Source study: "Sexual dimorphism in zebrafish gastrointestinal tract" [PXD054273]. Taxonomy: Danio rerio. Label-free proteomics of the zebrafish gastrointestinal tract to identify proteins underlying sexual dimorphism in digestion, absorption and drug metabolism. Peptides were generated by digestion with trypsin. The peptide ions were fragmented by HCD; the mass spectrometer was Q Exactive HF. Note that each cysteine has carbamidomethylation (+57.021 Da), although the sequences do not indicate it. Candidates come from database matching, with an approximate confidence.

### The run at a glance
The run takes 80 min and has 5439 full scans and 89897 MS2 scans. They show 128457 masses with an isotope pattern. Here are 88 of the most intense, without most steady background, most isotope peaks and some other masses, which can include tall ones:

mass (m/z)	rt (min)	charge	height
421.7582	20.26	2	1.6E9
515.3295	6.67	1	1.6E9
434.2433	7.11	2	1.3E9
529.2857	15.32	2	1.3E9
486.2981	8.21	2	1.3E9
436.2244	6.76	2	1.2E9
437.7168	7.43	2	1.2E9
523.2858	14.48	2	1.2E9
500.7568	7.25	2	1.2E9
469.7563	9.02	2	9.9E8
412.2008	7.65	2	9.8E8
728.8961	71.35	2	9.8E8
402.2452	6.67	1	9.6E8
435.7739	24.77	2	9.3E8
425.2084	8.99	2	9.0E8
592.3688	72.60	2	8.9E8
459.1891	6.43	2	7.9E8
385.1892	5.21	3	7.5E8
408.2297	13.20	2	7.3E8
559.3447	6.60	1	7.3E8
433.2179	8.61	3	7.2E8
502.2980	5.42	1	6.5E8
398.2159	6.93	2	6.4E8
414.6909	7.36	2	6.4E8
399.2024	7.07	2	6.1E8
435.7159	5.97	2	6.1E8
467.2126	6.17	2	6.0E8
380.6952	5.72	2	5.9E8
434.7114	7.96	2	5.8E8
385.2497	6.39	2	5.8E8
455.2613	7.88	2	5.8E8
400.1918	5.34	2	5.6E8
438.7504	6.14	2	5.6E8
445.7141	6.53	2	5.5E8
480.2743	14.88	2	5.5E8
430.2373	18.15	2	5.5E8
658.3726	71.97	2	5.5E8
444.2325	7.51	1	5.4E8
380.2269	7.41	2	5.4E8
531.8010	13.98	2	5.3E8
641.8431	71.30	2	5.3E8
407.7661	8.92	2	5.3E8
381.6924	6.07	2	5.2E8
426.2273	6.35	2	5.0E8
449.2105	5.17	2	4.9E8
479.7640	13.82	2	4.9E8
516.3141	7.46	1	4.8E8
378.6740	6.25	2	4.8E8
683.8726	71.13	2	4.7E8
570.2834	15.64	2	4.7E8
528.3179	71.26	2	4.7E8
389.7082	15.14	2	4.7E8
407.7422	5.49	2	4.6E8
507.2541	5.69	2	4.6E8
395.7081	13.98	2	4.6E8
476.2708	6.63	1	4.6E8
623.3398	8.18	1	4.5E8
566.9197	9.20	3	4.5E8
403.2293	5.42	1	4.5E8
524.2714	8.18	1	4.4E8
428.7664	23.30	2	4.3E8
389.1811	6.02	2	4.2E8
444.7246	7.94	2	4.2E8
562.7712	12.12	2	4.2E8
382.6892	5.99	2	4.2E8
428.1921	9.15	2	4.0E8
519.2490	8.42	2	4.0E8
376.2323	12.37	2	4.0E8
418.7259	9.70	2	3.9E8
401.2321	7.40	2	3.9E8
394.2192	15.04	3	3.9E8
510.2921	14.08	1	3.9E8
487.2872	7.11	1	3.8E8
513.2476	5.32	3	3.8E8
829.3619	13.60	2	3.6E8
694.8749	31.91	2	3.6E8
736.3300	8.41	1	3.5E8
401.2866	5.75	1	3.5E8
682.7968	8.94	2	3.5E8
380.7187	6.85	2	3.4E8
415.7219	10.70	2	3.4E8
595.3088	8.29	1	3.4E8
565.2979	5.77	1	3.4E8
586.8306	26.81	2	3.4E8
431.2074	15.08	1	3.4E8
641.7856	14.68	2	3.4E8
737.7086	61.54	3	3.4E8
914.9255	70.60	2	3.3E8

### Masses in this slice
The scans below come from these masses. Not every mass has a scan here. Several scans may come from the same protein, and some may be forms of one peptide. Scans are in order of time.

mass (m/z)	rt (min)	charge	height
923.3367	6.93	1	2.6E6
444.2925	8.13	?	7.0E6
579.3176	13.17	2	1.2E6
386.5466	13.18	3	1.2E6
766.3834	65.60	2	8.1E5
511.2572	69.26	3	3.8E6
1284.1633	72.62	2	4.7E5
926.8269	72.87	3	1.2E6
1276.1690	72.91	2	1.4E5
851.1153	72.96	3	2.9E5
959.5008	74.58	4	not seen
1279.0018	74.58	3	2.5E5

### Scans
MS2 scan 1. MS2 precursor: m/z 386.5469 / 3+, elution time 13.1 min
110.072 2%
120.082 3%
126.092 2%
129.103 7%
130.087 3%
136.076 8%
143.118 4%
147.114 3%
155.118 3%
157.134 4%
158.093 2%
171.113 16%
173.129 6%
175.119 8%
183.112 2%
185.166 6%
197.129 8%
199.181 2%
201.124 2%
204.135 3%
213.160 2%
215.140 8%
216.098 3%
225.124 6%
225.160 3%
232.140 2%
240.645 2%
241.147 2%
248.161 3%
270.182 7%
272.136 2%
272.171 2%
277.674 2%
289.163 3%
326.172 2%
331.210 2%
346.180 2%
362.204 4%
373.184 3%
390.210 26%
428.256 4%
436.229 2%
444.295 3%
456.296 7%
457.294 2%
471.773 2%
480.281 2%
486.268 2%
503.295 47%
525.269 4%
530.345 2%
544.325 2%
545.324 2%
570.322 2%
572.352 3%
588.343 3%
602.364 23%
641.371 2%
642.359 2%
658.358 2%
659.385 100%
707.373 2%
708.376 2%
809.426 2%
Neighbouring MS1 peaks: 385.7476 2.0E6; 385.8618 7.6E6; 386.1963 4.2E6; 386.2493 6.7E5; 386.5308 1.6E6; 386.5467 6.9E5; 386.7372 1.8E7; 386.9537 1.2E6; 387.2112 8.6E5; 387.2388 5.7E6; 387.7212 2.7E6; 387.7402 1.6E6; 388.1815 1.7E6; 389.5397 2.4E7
Interpreted peaks: 175.12: y1; 428.26: y7²⁺; 216.10: b2; 471.77: y8²⁺; 158.09: y1-NH3; 530.35: y4
Call: SQSPDINKLR
Confidence: 90%

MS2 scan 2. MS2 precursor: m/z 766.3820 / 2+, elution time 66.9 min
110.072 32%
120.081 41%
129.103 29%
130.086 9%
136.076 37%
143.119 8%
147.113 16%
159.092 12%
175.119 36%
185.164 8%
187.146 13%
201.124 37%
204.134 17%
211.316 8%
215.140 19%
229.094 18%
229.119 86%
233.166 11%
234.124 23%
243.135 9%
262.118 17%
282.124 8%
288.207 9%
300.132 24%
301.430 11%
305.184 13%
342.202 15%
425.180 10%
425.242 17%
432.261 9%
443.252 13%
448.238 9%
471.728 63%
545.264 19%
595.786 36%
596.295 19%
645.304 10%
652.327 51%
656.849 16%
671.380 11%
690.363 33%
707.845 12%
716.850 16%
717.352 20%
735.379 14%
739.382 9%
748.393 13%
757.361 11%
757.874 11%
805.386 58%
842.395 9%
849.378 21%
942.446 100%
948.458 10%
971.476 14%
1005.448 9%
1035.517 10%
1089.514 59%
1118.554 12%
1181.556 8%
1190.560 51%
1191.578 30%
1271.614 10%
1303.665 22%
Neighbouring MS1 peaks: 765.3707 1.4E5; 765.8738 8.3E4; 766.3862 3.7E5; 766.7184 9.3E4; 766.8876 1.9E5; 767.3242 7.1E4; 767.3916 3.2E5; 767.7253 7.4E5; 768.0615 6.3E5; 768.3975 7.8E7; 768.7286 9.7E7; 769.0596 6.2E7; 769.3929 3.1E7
Interpreted peaks: 942.45: y7; 229.12: b2; 471.73: y7²⁺; 1089.51: y8; 805.39: y6; 1190.56: y9; 652.33: y10²⁺; 120.08: F immonium; 201.12: a2; 595.79: y9²⁺; 175.12: y1; 690.36: y5; 110.07: H immonium; 1303.67: y10; 717.35: y11²⁺ isotope; 215.14: internal IT; 545.26: y8²⁺; 425.24: b4-H2O; 716.85: y11²⁺; 342.20: b3; 443.25: b4; 187.15: internal IT-CO; 707.85: y11-H2O²⁺; 757.87: precursor-NH3²⁺; 842.40: b7; 243.14: internal EI; 448.24: y3; 288.21: y2
Call: VEITFHDEICLR
Confidence: 99%

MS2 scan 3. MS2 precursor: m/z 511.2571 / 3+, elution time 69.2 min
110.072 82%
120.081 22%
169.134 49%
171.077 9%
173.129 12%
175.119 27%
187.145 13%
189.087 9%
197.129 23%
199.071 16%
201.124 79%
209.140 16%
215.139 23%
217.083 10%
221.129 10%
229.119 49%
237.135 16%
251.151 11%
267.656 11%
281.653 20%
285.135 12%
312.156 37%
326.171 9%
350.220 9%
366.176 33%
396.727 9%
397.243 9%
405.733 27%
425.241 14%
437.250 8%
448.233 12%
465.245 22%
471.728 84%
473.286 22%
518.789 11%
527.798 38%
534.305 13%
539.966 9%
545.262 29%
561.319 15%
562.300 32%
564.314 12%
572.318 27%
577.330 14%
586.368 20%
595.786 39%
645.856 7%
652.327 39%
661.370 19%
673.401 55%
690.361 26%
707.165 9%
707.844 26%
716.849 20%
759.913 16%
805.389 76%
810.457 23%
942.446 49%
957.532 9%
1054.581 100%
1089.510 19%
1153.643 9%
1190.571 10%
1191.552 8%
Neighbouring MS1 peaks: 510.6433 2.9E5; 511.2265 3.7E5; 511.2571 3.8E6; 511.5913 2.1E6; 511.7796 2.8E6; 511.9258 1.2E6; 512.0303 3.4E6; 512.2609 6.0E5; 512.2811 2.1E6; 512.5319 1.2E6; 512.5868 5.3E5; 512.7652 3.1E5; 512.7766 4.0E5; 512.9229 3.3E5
The same neutral mass as scan 2, at another charge, but 2 min later. Shared peaks include that scan's y7, y7²⁺, y8, y8²⁺, y9, y9²⁺, y10²⁺ and y11²⁺.
Interpreted peaks: 471.73: y7²⁺; 110.07: H immonium; 201.12: a2; 805.39: y6; 229.12: b2; 942.45: y7; 652.33: y10²⁺; 595.79: y9²⁺; 545.26: y8²⁺; 175.12: y1; 690.36: y5; 707.84: y11-H2O²⁺; 197.13: internal IT-H2O; 215.14: internal IT; 120.08: F immonium; 716.85: y11²⁺; 1089.51: y8; 561.32: y4; 425.24: b4-H2O; 187.15: internal IT-CO; 448.23: y3; 285.14: internal FH; 1190.57: y9
Call: VEITFHDEICLR
Confidence: 99%
Likely also present: ESLPVDLHVPFHSLQAVR, charge 4, m/z 511.78; its peaks: 217.08: b2; 473.29: y4; 586.37: y5; 673.40: y6; 810.46: y7; 957.53: y8; 1054.58: y9; 1153.64: y10

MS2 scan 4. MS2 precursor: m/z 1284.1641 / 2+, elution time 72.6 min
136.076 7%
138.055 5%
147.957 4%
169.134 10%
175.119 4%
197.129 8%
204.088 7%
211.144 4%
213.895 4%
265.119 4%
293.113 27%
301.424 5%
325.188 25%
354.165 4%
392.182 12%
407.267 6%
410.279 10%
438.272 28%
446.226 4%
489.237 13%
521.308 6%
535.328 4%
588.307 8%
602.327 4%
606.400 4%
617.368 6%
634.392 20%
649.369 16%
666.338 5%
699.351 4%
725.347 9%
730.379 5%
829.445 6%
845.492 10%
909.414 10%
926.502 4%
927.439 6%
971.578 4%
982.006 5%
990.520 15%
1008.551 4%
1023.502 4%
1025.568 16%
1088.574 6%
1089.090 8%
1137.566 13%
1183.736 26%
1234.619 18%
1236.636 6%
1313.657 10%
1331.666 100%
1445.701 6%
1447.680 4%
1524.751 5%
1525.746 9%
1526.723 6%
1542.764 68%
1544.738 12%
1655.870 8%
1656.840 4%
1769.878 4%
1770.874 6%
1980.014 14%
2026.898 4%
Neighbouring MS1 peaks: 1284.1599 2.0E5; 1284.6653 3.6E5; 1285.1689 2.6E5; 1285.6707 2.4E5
Interpreted peaks: 1331.67: y11; 1542.76: y13; 438.27: internal PLNL; 293.11: b2; 325.19: internal PLN; 634.39: internal PVPLNL; 1234.62: y10; 649.37: internal PLNLPN; 1025.57: b9; 990.52: y17²⁺; 1980.01: y17; 489.24: b4; 1137.57: y9; 392.18: b3; 1313.66: y11-H2O; 909.41: y7-H2O; 169.13: internal VP-CO; 1525.75: y13-NH3; 725.35: y6; 1655.87: y14; 197.13: internal VP; 588.31: b5; 136.08: Y immonium; 521.31: internal PVPLN; 1445.70: y12; 1770.87: y15 isotope; 1088.57: y19²⁺; 407.27: internal PVPL; 666.34: y11²⁺; 982.01: y17-NH3²⁺; 1524.75: y13-H2O; 1008.55: b9-NH3; 265.12: a2; 211.14: internal PL; 1769.88: y15; 535.33: internal PLNLP
Call: YEVPVPLNLPNPPPLW[Oxidation]GEQTYK
Confidence: 65%
Other contenders: YEVPVPLNLPNPPP[Oxidation]LWGEQTYK, 5%; anything else, 30%
Positional isomers that this scan does not fully resolve.

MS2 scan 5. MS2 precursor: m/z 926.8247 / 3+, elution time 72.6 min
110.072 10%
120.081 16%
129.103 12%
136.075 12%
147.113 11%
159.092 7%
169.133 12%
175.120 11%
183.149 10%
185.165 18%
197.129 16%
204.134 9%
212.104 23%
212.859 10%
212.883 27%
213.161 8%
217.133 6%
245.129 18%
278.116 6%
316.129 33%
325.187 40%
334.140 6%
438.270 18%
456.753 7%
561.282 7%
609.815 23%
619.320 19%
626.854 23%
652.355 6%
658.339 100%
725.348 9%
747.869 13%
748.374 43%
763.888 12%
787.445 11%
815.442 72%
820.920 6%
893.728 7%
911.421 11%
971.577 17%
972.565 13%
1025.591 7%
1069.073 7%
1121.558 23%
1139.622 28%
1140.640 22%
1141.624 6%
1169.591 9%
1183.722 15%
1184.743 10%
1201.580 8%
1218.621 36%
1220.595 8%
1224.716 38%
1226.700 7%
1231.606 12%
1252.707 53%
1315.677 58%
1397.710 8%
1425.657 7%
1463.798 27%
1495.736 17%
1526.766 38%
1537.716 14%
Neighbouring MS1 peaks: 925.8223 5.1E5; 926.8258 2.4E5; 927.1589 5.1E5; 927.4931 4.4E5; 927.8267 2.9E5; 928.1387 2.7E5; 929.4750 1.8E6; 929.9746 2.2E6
Interpreted peaks: 658.34: y11²⁺; 815.44: b7; 1315.68: y11; 1252.71: b11; 325.19: internal PLN; 1526.77: y13; 1224.72: a11; 1218.62: y10; 1139.62: b10; 1463.80: b13; 212.10: internal PN; 609.82: y10²⁺; 1121.56: y9; 626.85: b11²⁺; 619.32: b5; 438.27: internal PLNL; 197.13: internal VP; 136.08: Y immonium; 763.89: y13²⁺; 129.10: y1-H2O; 169.13: internal VP-CO; 147.11: y1; 787.45: a7; 911.42: y7; 725.35: y6; 1201.58: y10-NH3; 456.75: b8²⁺; 1025.59: b9; 159.09: W immonium; 561.28: y9²⁺
Call: ARYEVPVPLNLPNPPPLWGEQTYK
Confidence: 99%

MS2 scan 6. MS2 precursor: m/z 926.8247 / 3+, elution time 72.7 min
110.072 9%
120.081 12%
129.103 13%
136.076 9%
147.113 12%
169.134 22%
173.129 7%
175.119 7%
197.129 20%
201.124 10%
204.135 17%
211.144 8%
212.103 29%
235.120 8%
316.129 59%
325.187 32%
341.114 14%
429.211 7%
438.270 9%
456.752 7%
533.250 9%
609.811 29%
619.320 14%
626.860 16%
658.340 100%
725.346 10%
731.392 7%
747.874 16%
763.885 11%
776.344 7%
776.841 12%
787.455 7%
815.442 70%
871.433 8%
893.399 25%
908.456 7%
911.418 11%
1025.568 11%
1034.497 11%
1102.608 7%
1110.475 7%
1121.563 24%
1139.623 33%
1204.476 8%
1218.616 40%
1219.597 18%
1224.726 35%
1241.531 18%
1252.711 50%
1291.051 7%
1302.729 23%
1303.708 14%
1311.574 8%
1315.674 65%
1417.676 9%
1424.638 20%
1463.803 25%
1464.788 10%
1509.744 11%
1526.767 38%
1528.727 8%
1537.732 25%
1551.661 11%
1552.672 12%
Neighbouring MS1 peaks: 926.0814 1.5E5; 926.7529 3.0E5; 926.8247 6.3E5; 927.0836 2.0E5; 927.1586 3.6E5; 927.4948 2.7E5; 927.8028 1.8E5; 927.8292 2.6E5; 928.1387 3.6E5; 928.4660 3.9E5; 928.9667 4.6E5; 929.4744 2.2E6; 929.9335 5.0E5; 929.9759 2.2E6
Same precursor as scan 5 and at about the same time. The peaks in common include that scan's y7, y9, y10, y10²⁺, y11, y11²⁺, y13 and y13²⁺.
Interpreted peaks: 658.34: y11²⁺; 815.44: b7; 1315.67: y11; 1252.71: b11; 1218.62: y10; 1526.77: y13; 1139.62: b10; 325.19: internal PLN; 609.81: y10²⁺; 212.10: internal PN; 1463.80: b13; 1121.56: y9; 169.13: internal VP-CO; 197.13: internal VP; 626.86: b11²⁺; 619.32: b5; 129.10: y1-H2O; 147.11: y1; 763.89: y13²⁺; 911.42: y7; 1509.74: y13-NH3; 725.35: y6; 438.27: internal PLNL; 136.08: Y immonium; 211.14: internal PL; 456.75: b8²⁺
Call: ARYEVPVPLNLPNPPPLWGEQTYK
Confidence: 99%

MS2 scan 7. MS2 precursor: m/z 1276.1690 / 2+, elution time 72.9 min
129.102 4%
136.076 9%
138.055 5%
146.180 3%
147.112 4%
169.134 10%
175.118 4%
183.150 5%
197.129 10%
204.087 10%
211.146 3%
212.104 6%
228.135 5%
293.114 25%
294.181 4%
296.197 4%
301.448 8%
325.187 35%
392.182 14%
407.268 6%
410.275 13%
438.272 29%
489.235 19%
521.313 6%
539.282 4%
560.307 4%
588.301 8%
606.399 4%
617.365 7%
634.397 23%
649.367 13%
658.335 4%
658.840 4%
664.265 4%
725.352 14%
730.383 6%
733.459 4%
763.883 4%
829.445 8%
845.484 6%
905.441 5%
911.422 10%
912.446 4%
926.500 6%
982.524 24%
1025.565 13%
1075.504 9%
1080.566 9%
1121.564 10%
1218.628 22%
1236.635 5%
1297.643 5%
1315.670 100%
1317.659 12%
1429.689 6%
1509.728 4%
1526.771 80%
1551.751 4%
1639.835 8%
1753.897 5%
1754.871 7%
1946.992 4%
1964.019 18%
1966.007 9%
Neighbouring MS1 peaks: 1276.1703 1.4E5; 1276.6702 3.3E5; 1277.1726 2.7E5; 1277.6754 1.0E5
Relative to scan 5, this peptide measures about 227.13 Da lighter. Shared peaks include scan 5's y6, y7, y9, y10, y11, y11²⁺, y13 and y13²⁺. Moved by the same mass: that scan's b5 to 392.18 (b3 here), b7 to 588.30 (b5 here), b11 to 1025.57 (b9 here).
Interpreted peaks: 1315.67: y11; 1526.77: y13; 325.19: internal PLN; 438.27: internal PLNL; 293.11: b2; 982.52: y17²⁺; 1218.63: y10; 489.24: b4; 1964.02: y17; 392.18: b3; 725.35: y6; 649.37: internal PLNLPN; 1025.57: b9; 911.42: y7; 197.13: internal VP; 1121.56: y9; 169.13: internal VP-CO; 1080.57: y19²⁺; 136.08: Y immonium; 588.30: b5; 1639.84: y14; 212.10: internal PN; 407.27: internal PVPL; 1429.69: y12; 228.14: internal LN; 1753.90: y15; 1297.64: y11-H2O; 183.15: internal PL-CO; 129.10: y1-H2O; 763.88: y13²⁺; 1509.73: y13-NH3; 658.84: y11²⁺ isotope; 294.18: internal PVP; 147.11: y1; 296.20: internal VPV; 658.34: y11²⁺; 1946.99: y17-NH3; 539.28: y4; 560.31: a5; 211.15: internal PL
Call: YEVPVPLNLPNPPPLWGEQTYK
Confidence: 99%

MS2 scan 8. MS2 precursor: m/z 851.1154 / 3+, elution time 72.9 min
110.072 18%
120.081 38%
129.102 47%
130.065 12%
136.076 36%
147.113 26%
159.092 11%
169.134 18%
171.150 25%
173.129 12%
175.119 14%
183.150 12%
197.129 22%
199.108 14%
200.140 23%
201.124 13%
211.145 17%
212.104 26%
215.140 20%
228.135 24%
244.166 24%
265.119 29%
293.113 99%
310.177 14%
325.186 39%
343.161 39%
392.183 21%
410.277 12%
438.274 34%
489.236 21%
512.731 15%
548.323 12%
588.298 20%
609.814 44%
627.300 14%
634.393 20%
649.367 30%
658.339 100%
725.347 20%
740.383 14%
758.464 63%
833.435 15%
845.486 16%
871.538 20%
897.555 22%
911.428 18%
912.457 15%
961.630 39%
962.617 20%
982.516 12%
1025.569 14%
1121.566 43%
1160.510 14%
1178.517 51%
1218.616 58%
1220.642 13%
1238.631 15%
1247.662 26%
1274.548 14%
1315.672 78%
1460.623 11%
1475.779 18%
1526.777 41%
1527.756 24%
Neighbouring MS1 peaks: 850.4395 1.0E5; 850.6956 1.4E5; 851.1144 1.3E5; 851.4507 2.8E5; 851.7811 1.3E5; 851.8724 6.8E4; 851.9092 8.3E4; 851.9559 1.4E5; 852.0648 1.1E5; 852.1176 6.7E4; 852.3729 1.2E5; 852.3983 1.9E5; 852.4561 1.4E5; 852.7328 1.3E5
The same neutral mass as scan 7, in a different charge state and at about the same time. Recurring here: scan 7's y6, y7, y9, y10, y11, y11²⁺, y13 and y17²⁺.
Interpreted peaks: 658.34: y11²⁺; 293.11: b2; 1315.67: y11; 1218.62: y10; 129.10: y1-H2O; 609.81: y10²⁺; 1121.57: y9; 1526.78: y13; 325.19: internal PLN; 136.08: Y immonium; 438.27: internal PLNL; 649.37: internal PLNLPN; 265.12: a2; 212.10: internal PN; 147.11: y1; 228.14: internal LN; 200.14: internal LN-CO; 197.13: internal VP; 392.18: b3; 489.24: b4; 634.39: internal PVPLNL; 588.30: b5; 725.35: y6; 169.13: internal VP-CO; 911.43: y7; 211.15: internal PL; 1025.57: b9; 310.18: y2; 183.15: internal PL-CO; 982.52: y17²⁺; 159.09: W immonium
Call: YEVPVPLNLPNPPPLWGEQTYK
Confidence: 99%

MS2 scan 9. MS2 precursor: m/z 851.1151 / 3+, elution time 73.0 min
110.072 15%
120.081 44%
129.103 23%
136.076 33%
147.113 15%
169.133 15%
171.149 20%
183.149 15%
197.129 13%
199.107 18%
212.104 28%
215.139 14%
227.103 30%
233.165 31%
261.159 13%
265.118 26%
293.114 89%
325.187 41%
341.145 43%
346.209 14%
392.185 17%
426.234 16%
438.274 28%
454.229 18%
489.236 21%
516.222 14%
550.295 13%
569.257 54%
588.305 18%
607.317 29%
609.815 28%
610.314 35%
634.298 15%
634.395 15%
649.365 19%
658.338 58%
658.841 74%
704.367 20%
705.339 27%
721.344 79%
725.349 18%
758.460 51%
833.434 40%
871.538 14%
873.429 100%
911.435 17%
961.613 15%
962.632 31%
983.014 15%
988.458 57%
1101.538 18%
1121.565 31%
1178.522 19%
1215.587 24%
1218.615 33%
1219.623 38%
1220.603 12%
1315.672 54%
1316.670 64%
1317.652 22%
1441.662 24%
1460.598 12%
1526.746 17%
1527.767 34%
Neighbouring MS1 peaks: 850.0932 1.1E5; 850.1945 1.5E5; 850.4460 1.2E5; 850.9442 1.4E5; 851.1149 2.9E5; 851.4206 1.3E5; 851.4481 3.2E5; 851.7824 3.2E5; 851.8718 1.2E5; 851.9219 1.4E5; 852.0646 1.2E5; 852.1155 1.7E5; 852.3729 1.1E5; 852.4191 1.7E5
The same neutral mass as scan 7, in a different charge state and at about the same time. The peaks in common include scan 7's y1, y6, y7, y9, y10, y11, y11²⁺ and y13.
Interpreted peaks: 293.11: b2; 658.84: y11²⁺ isotope; 1316.67: y11 isotope; 658.34: y11²⁺; 1315.67: y11; 325.19: internal PLN; 1219.62: b11-NH3; 610.31: y10²⁺ isotope; 136.08: Y immonium; 1218.62: y10; 1121.57: y9; 438.27: internal PLNL; 609.82: y10²⁺; 265.12: a2; 129.10: y1-H2O; 489.24: b4; 649.37: internal PLNLPN; 725.35: y6; 588.31: b5; 392.19: b3; 1526.75: y13; 911.44: y7; 147.11: y1; 634.40: internal PVPLNL
Call: YEVPVPLNLPNPPPLWGEQTYK
Confidence: 99%

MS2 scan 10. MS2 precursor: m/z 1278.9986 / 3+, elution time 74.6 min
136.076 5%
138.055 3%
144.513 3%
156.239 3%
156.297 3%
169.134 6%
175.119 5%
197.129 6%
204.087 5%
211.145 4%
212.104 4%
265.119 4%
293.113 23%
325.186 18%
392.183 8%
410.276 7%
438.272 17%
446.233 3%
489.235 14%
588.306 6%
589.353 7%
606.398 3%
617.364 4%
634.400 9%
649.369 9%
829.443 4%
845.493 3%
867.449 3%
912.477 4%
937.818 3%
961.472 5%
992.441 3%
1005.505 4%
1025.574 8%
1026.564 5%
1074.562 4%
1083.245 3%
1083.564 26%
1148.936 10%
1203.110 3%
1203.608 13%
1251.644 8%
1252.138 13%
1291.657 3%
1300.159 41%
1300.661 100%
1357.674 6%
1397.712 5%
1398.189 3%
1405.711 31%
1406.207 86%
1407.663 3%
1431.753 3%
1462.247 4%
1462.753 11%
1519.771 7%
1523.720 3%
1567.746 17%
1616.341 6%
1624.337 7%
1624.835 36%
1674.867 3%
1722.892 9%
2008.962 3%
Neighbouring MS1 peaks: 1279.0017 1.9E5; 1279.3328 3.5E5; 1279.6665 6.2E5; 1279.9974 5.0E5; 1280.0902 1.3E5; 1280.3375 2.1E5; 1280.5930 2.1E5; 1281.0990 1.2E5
Compared with scan 8, the neutral mass is about 1283.65 Da heavier. Recurring here: scan 8's b2, b3, b4, b5 and b9. Moved by the same mass, divided by the ion's charge: scan 8's y6 to 2008.96 (y17 here), y10²⁺ to 1251.64 (y21²⁺ here), y11²⁺ to 1300.16 (y22²⁺ here), y17²⁺ to 1624.34 (y28²⁺ here).
Interpreted peaks: 1300.66: y22²⁺ isotope; 1406.21: y24²⁺ isotope; 1300.16: y22²⁺; 1405.71: y24²⁺; 293.11: b2; 325.19: internal PLN; 438.27: internal PLNL; 489.24: b4; 1203.61: y10; 1252.14: y21²⁺ isotope; 1462.75: y25²⁺ isotope; 649.37: internal PLNLPN; 1025.57: b9; 392.18: b3; 1251.64: y21²⁺; 1624.34: y28²⁺; 589.35: y5; 588.31: b5; 961.47: y8; 175.12: y1; 136.08: Y immonium; 1074.56: y9; 265.12: a2; 912.48: b8; 1462.25: y25²⁺; 2008.96: y17; 1203.11: y20²⁺; 1291.66: y22-NH3²⁺
Call: YEVPVPLNLPNPPPLWGEQTYKVEINEEPFGIR
Confidence: 90%

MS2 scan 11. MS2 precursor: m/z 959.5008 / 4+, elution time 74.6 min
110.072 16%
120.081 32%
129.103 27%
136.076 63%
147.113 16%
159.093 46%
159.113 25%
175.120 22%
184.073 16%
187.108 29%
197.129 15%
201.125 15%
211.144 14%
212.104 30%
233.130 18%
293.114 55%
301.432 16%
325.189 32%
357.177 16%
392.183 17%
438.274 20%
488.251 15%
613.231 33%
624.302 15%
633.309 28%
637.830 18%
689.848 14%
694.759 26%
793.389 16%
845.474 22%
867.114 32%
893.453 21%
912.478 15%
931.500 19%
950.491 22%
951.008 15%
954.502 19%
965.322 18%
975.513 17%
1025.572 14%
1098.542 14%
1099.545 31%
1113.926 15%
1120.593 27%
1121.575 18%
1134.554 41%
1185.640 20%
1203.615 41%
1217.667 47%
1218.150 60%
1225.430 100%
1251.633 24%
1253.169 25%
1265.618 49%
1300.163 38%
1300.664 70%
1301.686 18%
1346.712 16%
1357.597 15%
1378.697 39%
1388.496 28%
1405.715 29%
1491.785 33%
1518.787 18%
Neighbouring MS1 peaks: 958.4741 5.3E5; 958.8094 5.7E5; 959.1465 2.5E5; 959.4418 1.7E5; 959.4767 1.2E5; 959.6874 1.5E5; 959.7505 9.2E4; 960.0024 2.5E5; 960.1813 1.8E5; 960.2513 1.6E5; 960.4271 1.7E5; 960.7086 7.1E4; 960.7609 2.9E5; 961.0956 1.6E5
The same neutral mass as scan 10, at another charge and at about the same time. Shared peaks include that scan's b3, b8, b9, y1, y10, y21²⁺, y22²⁺ and y24²⁺.
Interpreted peaks: 1300.66: y22²⁺ isotope; 136.08: Y immonium; 293.11: b2; 159.09: W immonium; 1203.62: y10; 1300.16: y22²⁺; 120.08: F immonium; 325.19: internal PLN; 867.11: y22³⁺; 1405.72: y24²⁺; 1251.63: y21²⁺; 175.12: y1; 438.27: internal PLNL; 392.18: b3; 357.18: internal EIN; 912.48: b8; 1025.57: b9
Call: YEVPVPLNLPNPPPLWGEQTYKVEINEEPFGIR
Confidence: 90%

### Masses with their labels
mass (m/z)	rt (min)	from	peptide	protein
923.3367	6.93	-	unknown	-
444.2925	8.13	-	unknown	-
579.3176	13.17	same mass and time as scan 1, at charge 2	SQSPDINKLR	Sucrase-isomaltase, intestinal (A0AC58HWA7)
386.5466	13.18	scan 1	SQSPDINKLR	Sucrase-isomaltase, intestinal (A0AC58HWA7)
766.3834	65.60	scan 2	VEITFHDEICLR	Sucrase-isomaltase, intestinal (A0AC58HWA7)
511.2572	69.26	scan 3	VEITFHDEICLR	Sucrase-isomaltase, intestinal (A0AC58HWA7)
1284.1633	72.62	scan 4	YEVPVPLNLPNPPPLW[Oxidation]GEQTYK (uncertain)	Sucrase-isomaltase, intestinal (A0AC58HWA7), if the peptide is right
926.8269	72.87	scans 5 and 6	ARYEVPVPLNLPNPPPLWGEQTYK	Sucrase-isomaltase, intestinal (A0AC58HWA7)
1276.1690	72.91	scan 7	YEVPVPLNLPNPPPLWGEQTYK	Sucrase-isomaltase, intestinal (A0AC58HWA7)
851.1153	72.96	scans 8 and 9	YEVPVPLNLPNPPPLWGEQTYK	Sucrase-isomaltase, intestinal (A0AC58HWA7)
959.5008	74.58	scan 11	YEVPVPLNLPNPPPLWGEQTYKVEINEEPFGIR	Sucrase-isomaltase, intestinal (A0AC58HWA7)
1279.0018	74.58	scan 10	YEVPVPLNLPNPPPLWGEQTYKVEINEEPFGIR	Sucrase-isomaltase, intestinal (A0AC58HWA7)

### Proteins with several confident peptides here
- Scans 1, 2, 3, 5, 6, 7, 8, 9, 10 and 11: 5 peptides of Sucrase-isomaltase, intestinal (si, A0AC58HWA7). These scans cover residues 989-1010 and 1019-1053 of its 1809 residues. Scan 4 may belong here too.